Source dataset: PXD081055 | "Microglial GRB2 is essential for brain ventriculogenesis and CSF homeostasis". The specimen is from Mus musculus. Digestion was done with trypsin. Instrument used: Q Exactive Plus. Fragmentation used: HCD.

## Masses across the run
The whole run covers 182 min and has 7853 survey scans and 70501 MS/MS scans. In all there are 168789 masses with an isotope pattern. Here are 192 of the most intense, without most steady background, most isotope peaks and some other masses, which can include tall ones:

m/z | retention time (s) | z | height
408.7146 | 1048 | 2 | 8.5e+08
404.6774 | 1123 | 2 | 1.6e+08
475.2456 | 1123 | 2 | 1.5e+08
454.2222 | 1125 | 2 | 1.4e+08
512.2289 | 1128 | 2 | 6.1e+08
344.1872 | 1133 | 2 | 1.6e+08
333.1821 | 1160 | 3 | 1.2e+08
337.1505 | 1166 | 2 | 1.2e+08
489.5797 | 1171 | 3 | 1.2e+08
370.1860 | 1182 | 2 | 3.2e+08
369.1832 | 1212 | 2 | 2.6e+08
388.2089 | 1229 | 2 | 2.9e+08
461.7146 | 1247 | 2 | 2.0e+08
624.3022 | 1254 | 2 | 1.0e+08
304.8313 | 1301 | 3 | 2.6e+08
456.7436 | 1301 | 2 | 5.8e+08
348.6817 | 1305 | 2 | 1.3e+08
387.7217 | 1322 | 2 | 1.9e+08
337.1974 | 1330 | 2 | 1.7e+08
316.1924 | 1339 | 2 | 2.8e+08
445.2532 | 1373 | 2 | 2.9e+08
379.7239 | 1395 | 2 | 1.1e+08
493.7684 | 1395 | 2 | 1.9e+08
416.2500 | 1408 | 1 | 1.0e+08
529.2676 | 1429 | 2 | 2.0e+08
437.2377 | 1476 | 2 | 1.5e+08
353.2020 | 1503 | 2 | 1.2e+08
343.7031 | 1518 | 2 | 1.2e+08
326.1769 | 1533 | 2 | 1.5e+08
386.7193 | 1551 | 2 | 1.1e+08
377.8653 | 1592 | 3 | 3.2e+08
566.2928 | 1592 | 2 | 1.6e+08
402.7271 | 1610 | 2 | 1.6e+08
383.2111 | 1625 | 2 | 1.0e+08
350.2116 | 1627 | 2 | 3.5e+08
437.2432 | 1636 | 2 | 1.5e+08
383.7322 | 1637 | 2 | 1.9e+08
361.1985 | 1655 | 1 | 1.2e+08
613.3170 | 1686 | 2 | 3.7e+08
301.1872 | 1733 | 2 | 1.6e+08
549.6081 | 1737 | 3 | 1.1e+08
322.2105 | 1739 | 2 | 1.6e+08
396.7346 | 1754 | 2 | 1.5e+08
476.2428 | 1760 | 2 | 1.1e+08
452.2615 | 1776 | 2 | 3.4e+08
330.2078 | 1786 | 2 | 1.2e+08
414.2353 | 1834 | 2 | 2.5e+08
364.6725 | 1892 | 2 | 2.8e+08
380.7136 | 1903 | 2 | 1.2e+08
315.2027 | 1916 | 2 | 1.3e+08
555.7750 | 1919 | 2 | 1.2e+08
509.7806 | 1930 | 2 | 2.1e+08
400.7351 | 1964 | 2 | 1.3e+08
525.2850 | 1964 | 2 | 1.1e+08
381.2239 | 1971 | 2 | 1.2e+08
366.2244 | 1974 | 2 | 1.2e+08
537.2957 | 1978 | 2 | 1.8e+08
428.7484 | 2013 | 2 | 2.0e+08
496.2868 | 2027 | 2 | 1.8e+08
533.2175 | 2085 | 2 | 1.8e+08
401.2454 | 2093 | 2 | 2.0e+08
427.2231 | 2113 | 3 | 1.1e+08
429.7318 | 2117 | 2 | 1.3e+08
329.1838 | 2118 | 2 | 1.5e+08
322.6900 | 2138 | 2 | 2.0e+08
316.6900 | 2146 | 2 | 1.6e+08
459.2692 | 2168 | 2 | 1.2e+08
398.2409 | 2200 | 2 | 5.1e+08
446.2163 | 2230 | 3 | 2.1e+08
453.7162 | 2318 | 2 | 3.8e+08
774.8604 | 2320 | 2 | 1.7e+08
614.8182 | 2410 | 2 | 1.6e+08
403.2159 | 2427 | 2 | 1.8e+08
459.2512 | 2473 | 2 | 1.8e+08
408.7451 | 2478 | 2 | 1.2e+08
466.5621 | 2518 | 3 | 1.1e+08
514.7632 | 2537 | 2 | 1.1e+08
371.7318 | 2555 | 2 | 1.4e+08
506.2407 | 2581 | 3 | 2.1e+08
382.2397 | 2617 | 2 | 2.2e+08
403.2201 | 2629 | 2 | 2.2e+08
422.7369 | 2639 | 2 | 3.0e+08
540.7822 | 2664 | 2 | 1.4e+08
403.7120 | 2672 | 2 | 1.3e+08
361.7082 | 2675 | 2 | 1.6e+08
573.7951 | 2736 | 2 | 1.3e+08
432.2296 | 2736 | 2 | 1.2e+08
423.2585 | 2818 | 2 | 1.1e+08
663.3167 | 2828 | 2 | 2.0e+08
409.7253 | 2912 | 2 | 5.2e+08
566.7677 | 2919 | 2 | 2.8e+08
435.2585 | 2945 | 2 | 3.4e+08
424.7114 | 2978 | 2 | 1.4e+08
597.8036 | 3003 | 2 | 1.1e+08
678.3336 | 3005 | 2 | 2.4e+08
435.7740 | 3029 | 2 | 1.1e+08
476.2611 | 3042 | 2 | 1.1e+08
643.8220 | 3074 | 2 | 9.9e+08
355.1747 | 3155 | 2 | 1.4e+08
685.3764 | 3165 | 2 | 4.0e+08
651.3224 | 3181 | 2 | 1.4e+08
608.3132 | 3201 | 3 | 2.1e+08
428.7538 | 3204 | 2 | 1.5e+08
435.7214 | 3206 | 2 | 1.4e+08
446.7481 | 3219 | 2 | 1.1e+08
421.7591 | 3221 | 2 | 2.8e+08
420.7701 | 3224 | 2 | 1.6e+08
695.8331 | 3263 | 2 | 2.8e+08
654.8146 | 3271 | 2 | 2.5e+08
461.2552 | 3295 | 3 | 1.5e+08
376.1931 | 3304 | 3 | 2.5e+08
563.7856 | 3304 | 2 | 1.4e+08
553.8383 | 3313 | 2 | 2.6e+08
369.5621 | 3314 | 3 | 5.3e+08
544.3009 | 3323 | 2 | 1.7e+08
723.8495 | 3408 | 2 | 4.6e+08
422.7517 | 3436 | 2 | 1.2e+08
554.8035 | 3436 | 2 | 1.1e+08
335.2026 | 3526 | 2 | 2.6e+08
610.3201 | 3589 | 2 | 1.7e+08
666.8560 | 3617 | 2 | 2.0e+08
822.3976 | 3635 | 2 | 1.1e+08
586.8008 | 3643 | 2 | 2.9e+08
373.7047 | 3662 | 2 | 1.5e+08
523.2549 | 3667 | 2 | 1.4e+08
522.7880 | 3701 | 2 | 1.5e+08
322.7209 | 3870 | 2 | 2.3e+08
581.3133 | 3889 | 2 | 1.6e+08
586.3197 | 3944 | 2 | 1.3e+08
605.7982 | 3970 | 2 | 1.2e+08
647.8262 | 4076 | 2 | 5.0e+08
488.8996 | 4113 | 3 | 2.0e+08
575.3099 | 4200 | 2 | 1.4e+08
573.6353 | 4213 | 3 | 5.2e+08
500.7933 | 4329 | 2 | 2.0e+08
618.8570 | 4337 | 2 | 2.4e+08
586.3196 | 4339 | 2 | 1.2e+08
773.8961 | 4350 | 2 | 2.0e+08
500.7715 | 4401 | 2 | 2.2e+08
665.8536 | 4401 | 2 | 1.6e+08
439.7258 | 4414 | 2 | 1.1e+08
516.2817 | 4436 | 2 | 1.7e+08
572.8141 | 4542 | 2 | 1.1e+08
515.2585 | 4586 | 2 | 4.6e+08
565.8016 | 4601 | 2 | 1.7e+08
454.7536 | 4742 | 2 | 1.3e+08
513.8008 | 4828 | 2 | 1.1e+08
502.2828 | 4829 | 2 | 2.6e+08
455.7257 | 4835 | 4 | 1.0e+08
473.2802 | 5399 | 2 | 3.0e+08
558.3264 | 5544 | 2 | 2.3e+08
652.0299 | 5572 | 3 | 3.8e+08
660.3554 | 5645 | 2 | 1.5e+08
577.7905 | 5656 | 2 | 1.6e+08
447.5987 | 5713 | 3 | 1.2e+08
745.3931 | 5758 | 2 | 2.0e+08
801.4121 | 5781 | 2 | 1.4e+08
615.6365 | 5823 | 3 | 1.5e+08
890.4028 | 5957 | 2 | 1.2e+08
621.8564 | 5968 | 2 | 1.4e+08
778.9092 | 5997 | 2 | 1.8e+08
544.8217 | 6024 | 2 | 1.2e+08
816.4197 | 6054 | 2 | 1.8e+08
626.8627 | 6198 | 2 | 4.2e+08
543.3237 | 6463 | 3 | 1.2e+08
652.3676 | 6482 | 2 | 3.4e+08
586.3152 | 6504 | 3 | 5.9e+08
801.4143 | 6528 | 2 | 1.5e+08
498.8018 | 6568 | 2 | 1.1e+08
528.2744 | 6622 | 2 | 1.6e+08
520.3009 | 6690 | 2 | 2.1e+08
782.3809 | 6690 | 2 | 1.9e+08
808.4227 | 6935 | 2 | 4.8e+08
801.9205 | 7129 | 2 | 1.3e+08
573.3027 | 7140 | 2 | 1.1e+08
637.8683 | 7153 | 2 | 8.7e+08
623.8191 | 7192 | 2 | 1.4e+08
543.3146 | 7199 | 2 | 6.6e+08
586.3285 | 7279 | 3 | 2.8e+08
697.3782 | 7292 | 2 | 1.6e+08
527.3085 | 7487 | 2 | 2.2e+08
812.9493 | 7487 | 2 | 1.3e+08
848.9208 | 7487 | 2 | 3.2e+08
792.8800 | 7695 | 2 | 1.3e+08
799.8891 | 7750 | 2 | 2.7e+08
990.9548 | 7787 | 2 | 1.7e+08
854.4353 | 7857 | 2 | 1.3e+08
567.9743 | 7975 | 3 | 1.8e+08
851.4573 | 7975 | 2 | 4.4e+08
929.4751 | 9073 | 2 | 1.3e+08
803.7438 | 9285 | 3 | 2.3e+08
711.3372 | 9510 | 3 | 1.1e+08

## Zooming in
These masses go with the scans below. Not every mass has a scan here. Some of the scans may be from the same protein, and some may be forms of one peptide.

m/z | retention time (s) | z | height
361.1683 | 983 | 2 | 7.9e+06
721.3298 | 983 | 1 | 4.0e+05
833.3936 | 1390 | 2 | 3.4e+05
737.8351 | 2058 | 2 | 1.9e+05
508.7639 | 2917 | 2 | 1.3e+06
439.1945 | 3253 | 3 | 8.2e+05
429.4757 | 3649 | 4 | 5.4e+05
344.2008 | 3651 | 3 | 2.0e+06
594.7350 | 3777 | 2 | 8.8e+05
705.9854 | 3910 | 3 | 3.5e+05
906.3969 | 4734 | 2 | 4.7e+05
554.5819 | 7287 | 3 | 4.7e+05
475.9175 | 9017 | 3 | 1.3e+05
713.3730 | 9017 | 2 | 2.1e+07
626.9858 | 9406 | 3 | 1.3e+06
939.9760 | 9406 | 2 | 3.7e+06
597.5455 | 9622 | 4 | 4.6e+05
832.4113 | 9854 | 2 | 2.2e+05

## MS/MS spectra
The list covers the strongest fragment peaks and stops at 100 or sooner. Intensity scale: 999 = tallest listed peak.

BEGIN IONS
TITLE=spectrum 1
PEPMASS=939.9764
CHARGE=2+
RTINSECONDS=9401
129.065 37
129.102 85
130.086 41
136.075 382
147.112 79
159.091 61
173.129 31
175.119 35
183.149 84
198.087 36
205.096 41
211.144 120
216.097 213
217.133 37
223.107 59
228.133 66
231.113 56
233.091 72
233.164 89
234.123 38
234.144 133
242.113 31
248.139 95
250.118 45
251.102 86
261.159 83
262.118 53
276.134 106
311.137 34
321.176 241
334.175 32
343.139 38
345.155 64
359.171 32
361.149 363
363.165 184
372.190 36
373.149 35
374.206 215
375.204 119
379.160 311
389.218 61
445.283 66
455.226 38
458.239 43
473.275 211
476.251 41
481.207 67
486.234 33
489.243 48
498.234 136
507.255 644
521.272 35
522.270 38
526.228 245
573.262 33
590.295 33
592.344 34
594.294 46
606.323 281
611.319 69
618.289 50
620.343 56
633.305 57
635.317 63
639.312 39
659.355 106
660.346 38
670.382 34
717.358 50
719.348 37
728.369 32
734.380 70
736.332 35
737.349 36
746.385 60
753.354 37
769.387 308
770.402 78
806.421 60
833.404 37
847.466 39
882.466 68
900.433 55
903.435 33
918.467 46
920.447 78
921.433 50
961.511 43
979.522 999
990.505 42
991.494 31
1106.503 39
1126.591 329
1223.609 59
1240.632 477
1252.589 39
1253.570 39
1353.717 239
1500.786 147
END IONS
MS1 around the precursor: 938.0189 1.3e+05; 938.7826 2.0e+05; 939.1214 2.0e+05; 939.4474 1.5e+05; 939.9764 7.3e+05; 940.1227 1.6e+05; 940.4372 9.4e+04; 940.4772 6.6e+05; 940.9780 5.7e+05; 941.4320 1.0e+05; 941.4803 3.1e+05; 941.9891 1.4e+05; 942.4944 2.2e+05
Putative IDs: {"YSQFINFPIYVWSSK": "very strong, 99%"}
Source protein: Endoplasmin (Hsp90b1, P08113)
Marked peaks: 147.112 y(1), 234.144 y(2), 321.176 y(3), 507.255 y(4), 606.323 y(5), 769.387 y(6), 882.466 y(7), 979.522 y(8), 1126.591 y(9), 1240.632 y(10), 1353.717 y(11), 1500.786 y(12), 251.102 b(2), 379.160 b(3), 526.228 b(4), 639.312 b(5), 753.354 b(6), 129.102 y(1)-H2O, 130.086 y(1)-NH3, 489.243 y(4)-H2O, 961.511 y(8)-H2O, 1223.609 y(10)-NH3, 233.091 b(2)-H2O, 361.149 b(3)-H2O, 736.332 b(6)-NH3, 223.107 a(2), 498.234 a(4), 611.319 a(5), 183.149 int. PI-CO, 198.087 int. SQ-H2O, 211.144 int. PI, 216.097 int. SQ, 228.133 int. IN, 233.164 int. FI-CO, 234.123 int. NF-CO, 248.139 int. QF-CO, 261.159 int. FI, 262.118 int. NF, 276.134 int. QF, 345.155 int. SQF-H2O, 359.171 int. NFP, 363.165 int. SQF, 374.206 int. PIY, 375.204 int. FIN, 389.218 int. QFI, 473.275 int. PIYV, 476.251 int. SQFI, 521.272 int. FPIY, 522.270 int. FINF, 659.355 int. PIYVW, 746.385 int. PIYVWS, 136.075 imm Y, 159.091 imm W

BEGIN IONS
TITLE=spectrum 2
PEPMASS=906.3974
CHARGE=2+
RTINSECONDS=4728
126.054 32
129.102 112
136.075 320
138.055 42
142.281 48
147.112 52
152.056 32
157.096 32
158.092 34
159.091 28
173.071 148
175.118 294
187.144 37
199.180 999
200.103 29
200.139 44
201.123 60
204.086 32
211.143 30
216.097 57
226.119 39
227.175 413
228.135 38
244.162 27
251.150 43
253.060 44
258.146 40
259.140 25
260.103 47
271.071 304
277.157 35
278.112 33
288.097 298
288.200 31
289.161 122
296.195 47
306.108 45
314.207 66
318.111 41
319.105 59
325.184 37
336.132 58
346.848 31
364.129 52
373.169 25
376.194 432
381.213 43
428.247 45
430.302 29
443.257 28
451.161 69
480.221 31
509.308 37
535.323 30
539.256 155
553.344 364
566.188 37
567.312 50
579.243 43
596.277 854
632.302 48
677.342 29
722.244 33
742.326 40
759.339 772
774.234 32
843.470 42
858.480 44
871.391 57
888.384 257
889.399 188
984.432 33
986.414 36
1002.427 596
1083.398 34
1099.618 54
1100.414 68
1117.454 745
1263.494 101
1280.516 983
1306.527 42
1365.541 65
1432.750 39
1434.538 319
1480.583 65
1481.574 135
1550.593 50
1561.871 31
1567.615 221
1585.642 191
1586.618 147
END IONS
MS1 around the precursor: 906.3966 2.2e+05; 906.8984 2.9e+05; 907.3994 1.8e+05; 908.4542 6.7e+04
Putative IDs: unidentified

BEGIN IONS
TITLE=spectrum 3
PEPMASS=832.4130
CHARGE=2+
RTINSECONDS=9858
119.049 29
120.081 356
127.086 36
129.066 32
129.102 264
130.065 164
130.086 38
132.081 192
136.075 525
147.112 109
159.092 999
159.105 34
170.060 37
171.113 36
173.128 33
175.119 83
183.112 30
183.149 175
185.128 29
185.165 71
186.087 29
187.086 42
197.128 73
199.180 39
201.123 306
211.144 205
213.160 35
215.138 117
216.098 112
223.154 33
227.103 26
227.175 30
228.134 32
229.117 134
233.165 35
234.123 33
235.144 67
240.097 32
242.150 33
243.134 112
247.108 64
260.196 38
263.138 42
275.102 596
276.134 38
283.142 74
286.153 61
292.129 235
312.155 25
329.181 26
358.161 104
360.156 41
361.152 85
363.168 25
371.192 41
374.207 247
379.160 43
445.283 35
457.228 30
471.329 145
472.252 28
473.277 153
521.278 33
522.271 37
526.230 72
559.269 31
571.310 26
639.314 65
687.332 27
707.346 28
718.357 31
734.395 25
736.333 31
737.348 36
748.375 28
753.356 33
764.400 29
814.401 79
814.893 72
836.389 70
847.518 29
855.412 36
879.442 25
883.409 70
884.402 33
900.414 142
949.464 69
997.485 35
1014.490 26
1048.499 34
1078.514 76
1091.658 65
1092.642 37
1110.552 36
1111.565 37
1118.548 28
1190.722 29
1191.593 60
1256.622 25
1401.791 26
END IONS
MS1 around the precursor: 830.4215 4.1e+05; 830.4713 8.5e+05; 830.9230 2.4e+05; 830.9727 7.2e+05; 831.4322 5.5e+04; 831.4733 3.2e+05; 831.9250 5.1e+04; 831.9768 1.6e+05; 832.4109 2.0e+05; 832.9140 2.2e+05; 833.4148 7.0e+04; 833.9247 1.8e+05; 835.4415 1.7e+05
Relative to scan 1, the neutral mass is about 215.13 Da lighter. The peaks in common include that scan's b(3), b(4), b(5) and b(6). Shifted by that mass: scan 1's y(4) to 292.129 (y(2) here), y(8) to 764.400 (y(6) here).
Putative IDs: {"YSQFINFPIYVWS": "strong, 85%"}
Source protein: Endoplasmin (Hsp90b1, P08113)
Marked peaks: 292.129 y(2), 764.400 y(6), 379.160 b(3), 526.230 b(4), 639.314 b(5), 753.356 b(6), 900.414 b(7), 997.485 b(8), 1110.552 b(9), 361.152 b(3)-H2O, 736.333 b(6)-NH3, 883.409 b(7)-NH3, 363.168 int. SQF, 374.207 int. PIY, 472.252 int. INFP, 473.277 int. PIYV, 521.278 int. FPIY, 522.271 int. FINF, 120.081 imm F, 136.075 imm Y, 159.092 imm W, 1111.565 b(9) 13C

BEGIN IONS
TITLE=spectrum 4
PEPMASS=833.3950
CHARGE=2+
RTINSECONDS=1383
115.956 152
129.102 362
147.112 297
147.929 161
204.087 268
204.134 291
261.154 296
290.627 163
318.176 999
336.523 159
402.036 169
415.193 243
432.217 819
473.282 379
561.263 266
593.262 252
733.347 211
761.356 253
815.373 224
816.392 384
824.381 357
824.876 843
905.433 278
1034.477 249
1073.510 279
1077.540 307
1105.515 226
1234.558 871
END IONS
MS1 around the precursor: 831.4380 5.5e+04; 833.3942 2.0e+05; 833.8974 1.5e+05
Putative IDs: {"GREYSPAATTAENGGGK": "very strong, 99%"}
Source protein: Sodium/potassium-transporting ATPase subunit alpha-2 (Atp1a2, Q6PIE5)
Marked peaks: 147.112 y(1), 204.134 y(2), 261.154 y(3), 318.176 y(4), 432.217 y(5), 561.263 y(6), 733.347 y(8), 905.433 y(10), 1073.510 y(12), 593.262 b(5), 761.356 b(7), 1034.477 b(10), 1105.515 b(11), 1234.558 b(12), 129.102 y(1)-H2O, 415.193 y(5)-NH3, 816.392 y(9)-H2O, 815.373 b(8)-NH3, 824.381 p-H2O^2+, 824.876 p-NH3^2+

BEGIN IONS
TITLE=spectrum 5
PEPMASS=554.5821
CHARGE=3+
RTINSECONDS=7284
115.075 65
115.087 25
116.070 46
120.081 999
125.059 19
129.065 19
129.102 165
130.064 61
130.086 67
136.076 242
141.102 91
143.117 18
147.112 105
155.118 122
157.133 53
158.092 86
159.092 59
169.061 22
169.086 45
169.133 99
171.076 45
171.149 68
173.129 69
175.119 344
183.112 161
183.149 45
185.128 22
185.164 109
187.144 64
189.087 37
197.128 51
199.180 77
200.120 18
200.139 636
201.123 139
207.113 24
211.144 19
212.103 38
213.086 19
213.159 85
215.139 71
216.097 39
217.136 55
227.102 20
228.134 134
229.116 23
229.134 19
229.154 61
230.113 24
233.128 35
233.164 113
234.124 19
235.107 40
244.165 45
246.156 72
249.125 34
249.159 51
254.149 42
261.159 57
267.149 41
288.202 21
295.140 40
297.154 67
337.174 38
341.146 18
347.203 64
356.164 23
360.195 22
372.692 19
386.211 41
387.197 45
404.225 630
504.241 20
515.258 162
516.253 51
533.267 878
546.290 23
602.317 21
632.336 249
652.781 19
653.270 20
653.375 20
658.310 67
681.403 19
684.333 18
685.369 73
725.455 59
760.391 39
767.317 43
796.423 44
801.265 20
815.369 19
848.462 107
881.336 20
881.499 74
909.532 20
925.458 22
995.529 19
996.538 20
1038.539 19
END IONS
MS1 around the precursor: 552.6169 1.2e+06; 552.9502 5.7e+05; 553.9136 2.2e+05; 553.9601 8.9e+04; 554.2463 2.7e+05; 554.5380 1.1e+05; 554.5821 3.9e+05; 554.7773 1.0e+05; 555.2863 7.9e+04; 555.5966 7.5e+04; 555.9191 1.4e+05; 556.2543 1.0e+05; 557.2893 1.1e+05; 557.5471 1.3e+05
Putative IDs: {"NICFFSTNCVEGTAR": "very strong, 99%"}
Source protein: Sodium/potassium-transporting ATPase subunit alpha-2 (Atp1a2, Q6PIE5)
Marked peaks: 175.119 y(1), 246.156 y(2), 347.203 y(3), 404.225 y(4), 533.267 y(5), 632.336 y(6), 228.134 b(2), 158.092 y(1)-NH3, 386.211 y(4)-H2O, 387.197 y(4)-NH3, 515.258 y(5)-H2O, 200.139 a(2), 171.076 int. ST-H2O, 189.087 int. ST, 201.123 int. VE-CO, 207.113 int. FS-CO, 212.103 int. GTA-H2O, 216.097 int. TN, 229.116 int. VE, 230.113 int. GTA, 235.107 int. FS, 120.081 imm F

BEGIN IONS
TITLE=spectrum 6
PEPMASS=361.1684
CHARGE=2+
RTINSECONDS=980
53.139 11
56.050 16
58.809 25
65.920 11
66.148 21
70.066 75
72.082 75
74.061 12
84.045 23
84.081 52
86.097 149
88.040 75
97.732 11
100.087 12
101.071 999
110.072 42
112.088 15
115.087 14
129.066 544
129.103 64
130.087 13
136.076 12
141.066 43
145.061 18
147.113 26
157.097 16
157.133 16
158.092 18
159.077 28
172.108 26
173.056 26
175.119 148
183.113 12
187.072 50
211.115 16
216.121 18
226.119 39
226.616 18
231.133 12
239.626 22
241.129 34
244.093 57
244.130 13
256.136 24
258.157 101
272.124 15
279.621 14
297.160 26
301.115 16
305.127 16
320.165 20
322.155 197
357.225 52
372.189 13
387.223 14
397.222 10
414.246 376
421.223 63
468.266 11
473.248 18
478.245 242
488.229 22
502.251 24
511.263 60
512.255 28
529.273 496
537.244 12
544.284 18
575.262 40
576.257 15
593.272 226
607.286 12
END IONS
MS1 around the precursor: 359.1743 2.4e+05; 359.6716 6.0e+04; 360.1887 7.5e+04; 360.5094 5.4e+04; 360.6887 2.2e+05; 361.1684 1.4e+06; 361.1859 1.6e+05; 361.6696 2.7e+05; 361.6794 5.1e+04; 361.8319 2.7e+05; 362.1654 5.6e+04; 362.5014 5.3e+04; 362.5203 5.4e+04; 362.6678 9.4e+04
Putative IDs: {"GADGVM[Oxidation]R": "very strong, 99%"}
Source protein: Clathrin coat assembly protein AP180 (Snap91, Q61548) (or a close relative)
Marked peaks: 175.119 y(1), 322.155 y(2), 421.223 y(3), 478.245 y(4), 239.626 y(4)^2+, 593.272 y(5), 129.066 b(2), 244.093 b(3), 301.115 b(4), 158.092 y(1)-NH3, 258.157 y(2)-CH4SO, 305.127 y(2)-NH3, 357.225 y(3)-CH4SO, 414.246 y(4)-CH4SO, 529.273 y(5)-CH4SO, 575.262 y(5)-H2O, 101.071 a(2), 129.103 int. GV-CO, 145.061 int. DG-CO, 157.097 int. GV, 159.077 int. AD-CO, 173.056 int. DG, 187.072 int. AD, 272.124 int. DGV, 72.082 imm V, 88.040 imm D, 112.088 imm R-NH3

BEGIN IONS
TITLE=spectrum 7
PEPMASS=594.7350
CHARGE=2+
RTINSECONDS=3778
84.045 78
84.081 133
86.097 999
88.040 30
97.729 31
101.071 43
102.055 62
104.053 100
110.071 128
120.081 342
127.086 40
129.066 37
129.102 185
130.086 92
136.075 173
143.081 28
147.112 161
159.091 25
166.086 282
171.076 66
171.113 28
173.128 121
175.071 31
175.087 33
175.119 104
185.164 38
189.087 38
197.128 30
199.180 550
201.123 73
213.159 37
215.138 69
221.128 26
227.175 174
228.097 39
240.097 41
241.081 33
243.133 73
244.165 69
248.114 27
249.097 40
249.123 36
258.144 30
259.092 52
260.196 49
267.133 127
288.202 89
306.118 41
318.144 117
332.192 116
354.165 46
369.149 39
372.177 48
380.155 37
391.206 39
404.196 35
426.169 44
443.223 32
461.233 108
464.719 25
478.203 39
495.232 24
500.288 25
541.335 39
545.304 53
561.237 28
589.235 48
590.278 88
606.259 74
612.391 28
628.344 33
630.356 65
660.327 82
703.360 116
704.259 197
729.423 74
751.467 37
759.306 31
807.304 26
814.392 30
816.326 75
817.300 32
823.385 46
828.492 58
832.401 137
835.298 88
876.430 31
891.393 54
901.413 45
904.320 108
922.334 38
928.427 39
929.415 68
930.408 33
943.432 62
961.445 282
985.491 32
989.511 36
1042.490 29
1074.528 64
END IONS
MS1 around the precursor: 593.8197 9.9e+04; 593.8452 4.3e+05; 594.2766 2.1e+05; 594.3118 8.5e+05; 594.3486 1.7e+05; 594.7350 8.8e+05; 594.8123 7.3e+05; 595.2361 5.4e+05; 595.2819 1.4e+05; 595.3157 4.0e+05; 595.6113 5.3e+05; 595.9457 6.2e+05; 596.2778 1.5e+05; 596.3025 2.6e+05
Putative IDs: {"SGSHGYDMSTF": "very strong, 99%"}
Source protein: Clathrin coat assembly protein AP180 (Snap91, Q61548)
Marked peaks: 166.086 y(1), 267.133 y(2), 354.165 y(3), 369.149 b(4), 426.169 b(5), 589.235 b(6), 704.259 b(7), 835.298 b(8), 922.334 b(9), 249.123 y(2)-H2O, 904.320 b(9)-H2O, 561.237 a(6), 807.304 a(8), 88.040 imm D, 104.053 imm M, 110.071 imm H, 120.081 imm F, 136.075 imm Y

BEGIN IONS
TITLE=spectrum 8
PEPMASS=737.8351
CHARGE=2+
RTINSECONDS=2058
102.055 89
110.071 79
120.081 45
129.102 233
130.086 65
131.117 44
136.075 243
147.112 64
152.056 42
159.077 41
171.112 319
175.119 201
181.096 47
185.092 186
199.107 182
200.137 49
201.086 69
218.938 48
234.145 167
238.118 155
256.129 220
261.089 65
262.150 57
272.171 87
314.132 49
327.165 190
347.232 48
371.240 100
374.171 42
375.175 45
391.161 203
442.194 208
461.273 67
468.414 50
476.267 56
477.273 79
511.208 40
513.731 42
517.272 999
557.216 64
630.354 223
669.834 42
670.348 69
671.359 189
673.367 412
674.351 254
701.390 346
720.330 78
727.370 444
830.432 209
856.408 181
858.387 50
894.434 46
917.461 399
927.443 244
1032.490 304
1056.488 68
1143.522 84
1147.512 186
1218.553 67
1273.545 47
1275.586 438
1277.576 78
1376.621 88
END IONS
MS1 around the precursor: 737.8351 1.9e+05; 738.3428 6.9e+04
Putative IDs: {"TTESEAEGPSDVPR": "very strong, 99%"}
Source protein: F-box only protein 41 (Fbxo41, Q6NS60)
Marked peaks: 175.119 y(1), 272.171 y(2), 371.240 y(3), 670.348 y(6), 727.370 y(7), 856.408 y(8), 927.443 y(9), 1056.488 y(10), 1143.522 y(11), 185.092 b(2)-H2O, 314.132 b(3)-H2O, 102.055 imm E

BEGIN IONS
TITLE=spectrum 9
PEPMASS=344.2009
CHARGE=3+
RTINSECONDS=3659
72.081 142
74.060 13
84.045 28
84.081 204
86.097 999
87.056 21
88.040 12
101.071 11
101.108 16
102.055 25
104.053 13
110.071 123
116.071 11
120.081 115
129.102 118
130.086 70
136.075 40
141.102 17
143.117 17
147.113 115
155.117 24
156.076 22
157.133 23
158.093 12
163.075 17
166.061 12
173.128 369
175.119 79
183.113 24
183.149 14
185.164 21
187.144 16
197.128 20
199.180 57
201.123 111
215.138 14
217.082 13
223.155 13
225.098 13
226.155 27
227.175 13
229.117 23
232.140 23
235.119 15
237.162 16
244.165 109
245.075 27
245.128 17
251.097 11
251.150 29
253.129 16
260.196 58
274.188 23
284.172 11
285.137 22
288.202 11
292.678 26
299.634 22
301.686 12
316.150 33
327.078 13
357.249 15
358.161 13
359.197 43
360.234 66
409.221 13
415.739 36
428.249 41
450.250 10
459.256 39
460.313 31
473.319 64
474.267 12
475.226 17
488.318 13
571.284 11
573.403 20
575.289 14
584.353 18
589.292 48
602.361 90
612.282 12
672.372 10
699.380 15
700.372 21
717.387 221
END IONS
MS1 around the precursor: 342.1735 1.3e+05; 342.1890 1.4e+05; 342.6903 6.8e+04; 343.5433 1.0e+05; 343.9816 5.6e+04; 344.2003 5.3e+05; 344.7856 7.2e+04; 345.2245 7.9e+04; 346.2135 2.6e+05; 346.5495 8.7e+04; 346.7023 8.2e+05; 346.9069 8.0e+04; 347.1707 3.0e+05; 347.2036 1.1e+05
Putative IDs: {"LSLDELGRK": "very strong, 99%"}
Source protein: Sodium/potassium-transporting ATPase subunit alpha-2 (Atp1a2, Q6PIE5)
Marked peaks: 147.113 y(1), 74.060 y(1)^2+, 360.234 y(3), 473.319 y(4), 237.162 y(4)^2+, 602.361 y(5), 301.686 y(5)^2+, 717.387 y(6), 359.197 y(6)^2+, 415.739 y(7)^2+, 459.256 y(8)^2+, 201.123 b(2), 129.102 y(1)-H2O, 130.086 y(1)-NH3, 584.353 y(5)-H2O, 292.678 y(5)-H2O^2+, 699.380 y(6)-H2O, 450.250 y(8)-H2O^2+, 183.113 b(2)-H2O, 173.128 a(2), 217.082 int. DE-CO, 229.117 int. LD, 245.075 int. DE, 316.150 int. SLD, 358.161 int. LDE, 84.045 imm E-H2O, 84.081 imm K-NH3, 86.097 imm L/I, 88.040 imm D, 101.108 imm K, 102.055 imm E

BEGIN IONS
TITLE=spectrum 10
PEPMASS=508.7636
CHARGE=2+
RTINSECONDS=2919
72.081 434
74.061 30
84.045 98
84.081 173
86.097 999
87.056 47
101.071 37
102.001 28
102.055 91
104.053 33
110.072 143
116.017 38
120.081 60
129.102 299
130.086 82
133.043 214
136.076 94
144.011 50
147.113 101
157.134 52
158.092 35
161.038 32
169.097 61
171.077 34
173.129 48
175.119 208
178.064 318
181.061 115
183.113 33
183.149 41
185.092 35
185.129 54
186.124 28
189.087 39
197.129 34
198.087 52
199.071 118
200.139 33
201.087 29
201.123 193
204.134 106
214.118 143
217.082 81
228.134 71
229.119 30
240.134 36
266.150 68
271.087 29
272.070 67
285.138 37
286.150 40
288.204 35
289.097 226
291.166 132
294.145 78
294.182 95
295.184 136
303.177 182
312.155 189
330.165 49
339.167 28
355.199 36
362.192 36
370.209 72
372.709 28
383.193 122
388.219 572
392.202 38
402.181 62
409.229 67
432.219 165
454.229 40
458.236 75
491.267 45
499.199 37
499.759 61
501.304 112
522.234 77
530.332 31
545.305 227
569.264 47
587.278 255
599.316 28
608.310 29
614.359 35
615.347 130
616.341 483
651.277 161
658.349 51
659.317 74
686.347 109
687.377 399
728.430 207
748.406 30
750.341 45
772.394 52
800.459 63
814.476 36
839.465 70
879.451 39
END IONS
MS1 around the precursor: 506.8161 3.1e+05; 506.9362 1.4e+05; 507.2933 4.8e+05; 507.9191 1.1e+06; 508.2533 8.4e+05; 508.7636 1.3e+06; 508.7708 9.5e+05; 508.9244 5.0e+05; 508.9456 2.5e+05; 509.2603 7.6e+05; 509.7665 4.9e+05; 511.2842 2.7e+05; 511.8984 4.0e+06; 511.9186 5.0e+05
Putative IDs: {"C[Carbamidomethyl]QLNLPSGK": "very strong, 99%"}
Source protein: Sodium/potassium-transporting ATPase subunit alpha-2 (Atp1a2, Q6PIE5)
Marked peaks: 147.113 y(1), 204.134 y(2), 291.166 y(3), 388.219 y(4), 501.304 y(5), 615.347 y(6), 728.430 y(7), 289.097 b(2), 402.181 b(3), 129.102 y(1)-H2O, 130.086 y(1)-NH3, 186.124 y(2)-H2O, 370.209 y(4)-H2O, 839.465 y(8)-NH3, 271.087 b(2)-H2O, 272.070 b(2)-NH3, 499.199 b(4)-NH3, 133.043 a(1), 499.759 p-H2O^2+, 355.199 int. LPSG, 84.045 imm Q-NH3, 84.081 imm K-NH3, 86.097 imm L/I, 87.056 imm N, 101.071 imm Q

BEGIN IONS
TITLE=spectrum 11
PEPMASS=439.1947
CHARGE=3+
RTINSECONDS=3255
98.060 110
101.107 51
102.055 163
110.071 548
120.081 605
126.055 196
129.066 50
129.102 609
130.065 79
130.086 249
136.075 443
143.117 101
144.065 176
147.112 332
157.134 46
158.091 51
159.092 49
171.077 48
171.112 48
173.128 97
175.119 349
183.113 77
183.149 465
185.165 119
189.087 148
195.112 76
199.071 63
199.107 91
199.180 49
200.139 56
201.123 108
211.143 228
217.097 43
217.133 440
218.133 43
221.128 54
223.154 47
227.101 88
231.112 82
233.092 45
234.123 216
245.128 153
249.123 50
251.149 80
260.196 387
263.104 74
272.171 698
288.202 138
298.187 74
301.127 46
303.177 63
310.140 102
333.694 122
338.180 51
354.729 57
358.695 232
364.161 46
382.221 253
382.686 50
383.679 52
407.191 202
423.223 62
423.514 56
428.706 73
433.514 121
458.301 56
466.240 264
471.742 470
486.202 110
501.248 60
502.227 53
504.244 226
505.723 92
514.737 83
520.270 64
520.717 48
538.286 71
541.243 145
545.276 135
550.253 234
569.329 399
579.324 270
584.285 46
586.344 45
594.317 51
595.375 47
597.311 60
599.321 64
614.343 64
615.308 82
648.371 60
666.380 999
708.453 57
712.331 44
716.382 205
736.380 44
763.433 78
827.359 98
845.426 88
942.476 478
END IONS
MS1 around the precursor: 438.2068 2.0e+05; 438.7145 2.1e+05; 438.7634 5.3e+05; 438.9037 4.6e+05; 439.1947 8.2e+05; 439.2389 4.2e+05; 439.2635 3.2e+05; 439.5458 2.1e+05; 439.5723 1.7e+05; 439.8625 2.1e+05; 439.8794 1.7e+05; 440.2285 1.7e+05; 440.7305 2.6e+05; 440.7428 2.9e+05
Putative IDs: {"DTAGDASESALLK with a calcium ion in place of two protons (+37.947 Da); the site is not settled": "weak, 40%"}
Source protein: Sodium/potassium-transporting ATPase subunit alpha-2 (Atp1a2, Q6PIE5), if the peptide is right
Marked peaks: 147.112 y(1), 260.196 y(2), 428.706 y(8)^2+, 514.737 y(10)^2+, 550.253 y(11)^2+, 129.102 y(1)-H2O, 130.086 y(1)-NH3, 505.723 y(10)-H2O^2+, 541.243 y(11)-H2O^2+, 199.071 b(2)-H2O, 189.087 a(2), 433.514 p-NH3^3+, 101.107 imm K

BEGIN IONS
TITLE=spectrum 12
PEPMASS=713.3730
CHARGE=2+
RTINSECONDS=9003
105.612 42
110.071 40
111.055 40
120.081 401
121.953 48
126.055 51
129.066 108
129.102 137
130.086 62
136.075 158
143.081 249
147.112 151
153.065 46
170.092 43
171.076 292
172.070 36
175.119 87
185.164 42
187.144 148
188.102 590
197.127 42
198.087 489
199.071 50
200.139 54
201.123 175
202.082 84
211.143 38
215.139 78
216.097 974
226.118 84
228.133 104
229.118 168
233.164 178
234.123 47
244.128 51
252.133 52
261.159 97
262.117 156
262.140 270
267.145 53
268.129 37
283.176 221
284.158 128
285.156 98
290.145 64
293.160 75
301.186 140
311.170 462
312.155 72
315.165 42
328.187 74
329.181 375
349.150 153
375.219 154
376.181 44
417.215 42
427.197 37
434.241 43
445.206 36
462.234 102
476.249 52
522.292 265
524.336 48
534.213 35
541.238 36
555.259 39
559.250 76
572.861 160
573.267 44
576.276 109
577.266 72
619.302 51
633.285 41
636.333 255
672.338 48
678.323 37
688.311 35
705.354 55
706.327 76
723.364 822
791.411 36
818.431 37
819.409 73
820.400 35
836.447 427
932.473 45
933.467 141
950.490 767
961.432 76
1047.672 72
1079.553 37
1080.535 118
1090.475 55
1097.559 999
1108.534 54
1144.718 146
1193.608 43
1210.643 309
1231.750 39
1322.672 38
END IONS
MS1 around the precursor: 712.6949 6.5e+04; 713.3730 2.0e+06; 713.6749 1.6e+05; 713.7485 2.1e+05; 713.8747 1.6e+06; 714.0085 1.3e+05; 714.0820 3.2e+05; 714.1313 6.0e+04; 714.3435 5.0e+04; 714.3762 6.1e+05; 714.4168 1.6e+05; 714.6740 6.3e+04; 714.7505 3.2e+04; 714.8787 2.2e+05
Putative IDs: {"NTLFNLSNFLDK": "very strong, 99%"}
Source protein: Clathrin coat assembly protein AP180 (Snap91, Q61548) (or a close relative)
Marked peaks: 147.112 y(1), 262.140 y(2), 375.219 y(3), 522.292 y(4), 636.333 y(5), 723.364 y(6), 836.447 y(7), 950.490 y(8), 1097.559 y(9), 1210.643 y(10), 216.097 b(2), 329.181 b(3), 476.249 b(4), 129.102 y(1)-H2O, 130.086 y(1)-NH3, 244.128 y(2)-H2O, 619.302 y(5)-NH3, 705.354 y(6)-H2O, 818.431 y(7)-H2O, 932.473 y(8)-H2O, 933.467 y(8)-NH3, 1079.553 y(9)-H2O, 1080.535 y(9)-NH3, 1193.608 y(10)-NH3, 198.087 b(2)-H2O, 199.071 b(2)-NH3, 311.170 b(3)-H2O, 312.155 b(3)-NH3, 573.267 b(5)-NH3, 188.102 a(2), 301.186 a(3), 187.144 int. TL-CO, 197.127 int. TL-H2O, 200.139 int. NL-CO, 201.123 int. LS, 202.082 int. SN, 215.139 int. TL, 228.133 int. NL, 229.118 int. LD, 233.164 int. LF-CO, 234.123 int. FN-CO, 261.159 int. LF, 262.117 int. FN, 315.165 int. NLS, 349.150 int. SNF, 462.234 int. FNLS, 120.081 imm F

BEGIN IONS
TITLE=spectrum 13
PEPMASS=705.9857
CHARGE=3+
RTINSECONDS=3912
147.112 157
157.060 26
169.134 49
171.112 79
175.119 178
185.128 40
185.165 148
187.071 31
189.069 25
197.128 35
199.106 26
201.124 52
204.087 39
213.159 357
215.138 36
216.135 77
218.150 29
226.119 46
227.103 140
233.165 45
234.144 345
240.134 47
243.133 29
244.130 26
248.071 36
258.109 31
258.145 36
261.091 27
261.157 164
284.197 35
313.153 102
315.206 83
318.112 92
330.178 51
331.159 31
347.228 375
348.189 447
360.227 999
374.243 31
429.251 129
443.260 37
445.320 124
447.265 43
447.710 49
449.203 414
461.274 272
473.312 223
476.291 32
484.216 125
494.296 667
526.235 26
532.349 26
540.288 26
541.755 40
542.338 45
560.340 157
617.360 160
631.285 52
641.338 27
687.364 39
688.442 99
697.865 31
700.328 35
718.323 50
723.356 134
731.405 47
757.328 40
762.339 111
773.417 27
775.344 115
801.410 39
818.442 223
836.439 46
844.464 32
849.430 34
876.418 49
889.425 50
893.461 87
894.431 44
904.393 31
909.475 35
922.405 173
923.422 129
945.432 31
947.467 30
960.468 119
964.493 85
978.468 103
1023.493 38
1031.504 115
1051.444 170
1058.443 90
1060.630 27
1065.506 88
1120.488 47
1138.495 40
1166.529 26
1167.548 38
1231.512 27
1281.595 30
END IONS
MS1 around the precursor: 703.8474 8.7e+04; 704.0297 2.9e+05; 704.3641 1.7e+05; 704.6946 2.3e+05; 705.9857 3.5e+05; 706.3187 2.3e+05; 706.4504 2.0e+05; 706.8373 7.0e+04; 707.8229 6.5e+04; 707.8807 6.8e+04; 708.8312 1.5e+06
Putative IDs: {"SSTAHFSGFESC[Carbamidomethyl]SNGVISNK": "very strong, 99%"}
Source protein: Ran-binding protein 9 (Ranbp9, P69566)
Marked peaks: 147.112 y(1), 261.157 y(2), 348.189 y(3), 461.274 y(4), 560.340 y(5), 617.360 y(6), 731.405 y(7), 818.442 y(8), 978.468 y(9), 1065.506 y(10), 484.216 b(5), 631.285 b(6), 718.323 b(7), 775.344 b(8), 922.405 b(9), 1051.444 b(10), 526.235 b(10)^2+, 1138.495 b(11), 244.130 y(2)-NH3, 330.178 y(3)-H2O, 331.159 y(3)-NH3, 443.260 y(4)-H2O, 542.338 y(5)-H2O, 801.410 y(8)-NH3, 960.468 y(9)-H2O, 157.060 b(2)-H2O, 258.109 b(3)-H2O, 757.328 b(8)-H2O, 904.393 b(9)-H2O, 1120.488 b(11)-H2O

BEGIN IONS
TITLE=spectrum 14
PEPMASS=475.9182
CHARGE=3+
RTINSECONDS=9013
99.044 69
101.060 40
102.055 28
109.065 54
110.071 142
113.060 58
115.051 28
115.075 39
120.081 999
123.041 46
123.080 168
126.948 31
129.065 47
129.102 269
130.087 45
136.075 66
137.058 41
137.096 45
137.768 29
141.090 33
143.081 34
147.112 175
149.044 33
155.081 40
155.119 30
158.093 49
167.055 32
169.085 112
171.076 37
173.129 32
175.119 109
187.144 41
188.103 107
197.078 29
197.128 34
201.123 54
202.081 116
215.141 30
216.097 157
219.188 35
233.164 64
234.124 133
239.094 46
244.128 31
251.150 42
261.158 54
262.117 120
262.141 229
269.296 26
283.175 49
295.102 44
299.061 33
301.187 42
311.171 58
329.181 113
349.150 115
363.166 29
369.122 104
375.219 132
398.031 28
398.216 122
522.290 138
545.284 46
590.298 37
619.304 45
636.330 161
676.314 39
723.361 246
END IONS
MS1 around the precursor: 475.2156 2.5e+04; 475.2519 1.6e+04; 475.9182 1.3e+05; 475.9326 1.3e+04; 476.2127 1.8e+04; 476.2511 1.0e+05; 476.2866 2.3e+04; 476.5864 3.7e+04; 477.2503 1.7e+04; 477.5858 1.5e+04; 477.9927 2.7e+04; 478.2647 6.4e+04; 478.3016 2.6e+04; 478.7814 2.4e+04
Same neutral mass as scan 12, at another charge and at about the same time. Shared peaks include scan 12's b(2), b(3), y(1), y(2), y(3), y(4), y(5) and y(6).
Putative IDs: {"NTLFNLSNFLDK": "very strong, 99%"}
Source protein: Clathrin coat assembly protein AP180 (Snap91, Q61548) (or a close relative)
Marked peaks: 147.112 y(1), 262.141 y(2), 375.219 y(3), 522.290 y(4), 636.330 y(5), 723.361 y(6), 216.097 b(2), 329.181 b(3), 590.298 b(5), 129.102 y(1)-H2O, 130.087 y(1)-NH3, 244.128 y(2)-H2O, 619.304 y(5)-NH3, 311.171 b(3)-H2O, 188.103 a(2), 301.187 a(3), 173.129 int. LS-CO, 201.123 int. LS, 202.081 int. SN, 233.164 int. LF-CO, 234.124 int. FN-CO, 261.158 int. LF, 262.117 int. FN, 349.150 int. SNF, 120.081 imm F

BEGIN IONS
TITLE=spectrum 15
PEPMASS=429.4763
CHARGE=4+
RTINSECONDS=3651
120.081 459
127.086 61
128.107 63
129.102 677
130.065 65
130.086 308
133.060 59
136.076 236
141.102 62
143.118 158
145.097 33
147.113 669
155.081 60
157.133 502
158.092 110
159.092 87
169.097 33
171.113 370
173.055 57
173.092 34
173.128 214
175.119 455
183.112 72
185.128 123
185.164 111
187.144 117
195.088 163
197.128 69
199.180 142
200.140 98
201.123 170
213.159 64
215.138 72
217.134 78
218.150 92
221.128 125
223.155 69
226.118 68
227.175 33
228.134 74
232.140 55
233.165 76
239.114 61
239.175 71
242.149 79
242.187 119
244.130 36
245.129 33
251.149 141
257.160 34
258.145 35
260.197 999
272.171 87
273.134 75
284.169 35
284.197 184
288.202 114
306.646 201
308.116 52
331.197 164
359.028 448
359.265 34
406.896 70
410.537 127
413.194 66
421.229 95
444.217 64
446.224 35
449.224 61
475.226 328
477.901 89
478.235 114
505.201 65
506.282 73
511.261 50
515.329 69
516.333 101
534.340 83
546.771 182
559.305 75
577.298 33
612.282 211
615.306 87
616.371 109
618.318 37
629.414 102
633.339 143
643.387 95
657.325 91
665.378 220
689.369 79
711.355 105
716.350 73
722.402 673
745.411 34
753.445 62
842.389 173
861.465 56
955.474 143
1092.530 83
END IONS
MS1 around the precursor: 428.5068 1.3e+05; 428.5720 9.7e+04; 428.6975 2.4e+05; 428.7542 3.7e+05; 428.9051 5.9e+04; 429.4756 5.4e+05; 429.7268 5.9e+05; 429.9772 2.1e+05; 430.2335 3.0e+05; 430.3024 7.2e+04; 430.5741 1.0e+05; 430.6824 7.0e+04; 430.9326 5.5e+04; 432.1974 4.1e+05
Putative IDs: {"ALVTTHHLMVHGNER": "very strong, 99%"}
Source protein: Clathrin coat assembly protein AP180 (Snap91, Q61548)
Marked peaks: 175.119 y(1), 475.226 y(4), 612.282 y(5), 306.646 y(5)^2+, 711.355 y(6), 842.389 y(7), 955.474 y(8), 1092.530 y(9), 546.771 y(9)^2+, 615.306 y(10)^2+, 410.537 y(10)^3+, 444.217 y(11)^3+, 716.350 y(12)^2+, 477.901 y(12)^3+, 185.128 b(2), 284.197 b(3), 158.092 y(1)-NH3, 157.133 a(2), 478.235 y(12)^3+ 13C

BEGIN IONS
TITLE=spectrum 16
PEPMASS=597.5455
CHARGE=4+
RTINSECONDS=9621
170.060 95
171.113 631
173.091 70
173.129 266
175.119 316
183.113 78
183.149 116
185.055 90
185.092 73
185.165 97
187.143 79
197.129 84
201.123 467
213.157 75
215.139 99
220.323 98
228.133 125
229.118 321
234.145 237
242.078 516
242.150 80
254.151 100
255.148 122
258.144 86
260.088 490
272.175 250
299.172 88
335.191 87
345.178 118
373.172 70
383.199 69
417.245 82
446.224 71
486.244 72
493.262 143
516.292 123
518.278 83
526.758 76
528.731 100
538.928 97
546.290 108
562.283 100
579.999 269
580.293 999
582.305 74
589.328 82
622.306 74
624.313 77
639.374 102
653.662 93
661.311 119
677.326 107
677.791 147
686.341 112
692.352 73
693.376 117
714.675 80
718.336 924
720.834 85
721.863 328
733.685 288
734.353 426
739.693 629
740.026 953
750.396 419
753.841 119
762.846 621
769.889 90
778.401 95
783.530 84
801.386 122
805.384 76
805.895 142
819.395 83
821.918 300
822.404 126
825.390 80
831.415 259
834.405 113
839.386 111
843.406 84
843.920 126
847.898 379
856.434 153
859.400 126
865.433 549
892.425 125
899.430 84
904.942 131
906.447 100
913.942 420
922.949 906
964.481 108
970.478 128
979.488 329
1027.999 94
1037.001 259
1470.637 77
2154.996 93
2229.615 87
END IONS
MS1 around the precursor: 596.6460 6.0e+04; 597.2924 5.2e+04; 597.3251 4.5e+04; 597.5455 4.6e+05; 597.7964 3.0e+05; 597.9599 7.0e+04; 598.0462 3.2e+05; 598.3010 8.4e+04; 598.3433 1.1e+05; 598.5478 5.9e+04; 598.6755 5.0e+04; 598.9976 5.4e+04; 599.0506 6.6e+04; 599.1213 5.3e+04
Putative IDs: unknown

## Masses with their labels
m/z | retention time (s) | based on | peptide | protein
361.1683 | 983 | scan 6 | GADGVM[Oxidation]R | Snap91 (or a close relative)
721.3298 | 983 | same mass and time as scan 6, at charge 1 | GADGVM[Oxidation]R | Snap91 (or a close relative)
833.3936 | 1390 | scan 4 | GREYSPAATTAENGGGK | Atp1a2
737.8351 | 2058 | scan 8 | TTESEAEGPSDVPR | Fbxo41
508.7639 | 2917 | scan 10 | C[Carbamidomethyl]QLNLPSGK | Atp1a2
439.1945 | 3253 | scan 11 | DTAGDASESALLK with a calcium ion in place of two protons (+37.947 Da) (unlocalised) (only a guess) | Atp1a2, if the peptide is right
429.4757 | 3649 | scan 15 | ALVTTHHLMVHGNER | Snap91
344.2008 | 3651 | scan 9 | LSLDELGRK | Atp1a2
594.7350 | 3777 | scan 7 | SGSHGYDMSTF | Snap91
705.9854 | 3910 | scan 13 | SSTAHFSGFESC[Carbamidomethyl]SNGVISNK | Ranbp9
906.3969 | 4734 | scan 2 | no label | -
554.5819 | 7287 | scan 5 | NICFFSTNCVEGTAR | Atp1a2
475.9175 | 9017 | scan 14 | NTLFNLSNFLDK | Snap91 (or a close relative)
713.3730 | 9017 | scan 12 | NTLFNLSNFLDK | Snap91 (or a close relative)
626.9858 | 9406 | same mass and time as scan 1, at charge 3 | YSQFINFPIYVWSSK | Hsp90b1
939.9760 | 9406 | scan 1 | YSQFINFPIYVWSSK | Hsp90b1
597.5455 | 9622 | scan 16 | no label | -
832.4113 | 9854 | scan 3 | YSQFINFPIYVWS | Hsp90b1

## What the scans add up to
- Scans 1 and 3: 2 peptides of Endoplasmin (Hsp90b1, P08113). These scans cover residues 271-285 of its 802 residues.
- Scans 4, 5, 9 and 10: 4 peptides of Sodium/potassium-transporting ATPase subunit alpha-2 (Atp1a2, Q6PIE5). These scans cover residues 6-22, 44-52, 239-253 and 553-561 of its 1020 residues. Scan 11 may belong here too.
- Scans 6, 7, 12, 14 and 15: 4 peptides of Clathrin coat assembly protein AP180 (Snap91, Q61548). These scans cover residues 78-92, 101-123 and 151-157 of its 901 residues. 2 of the peptides could also come from a close relative.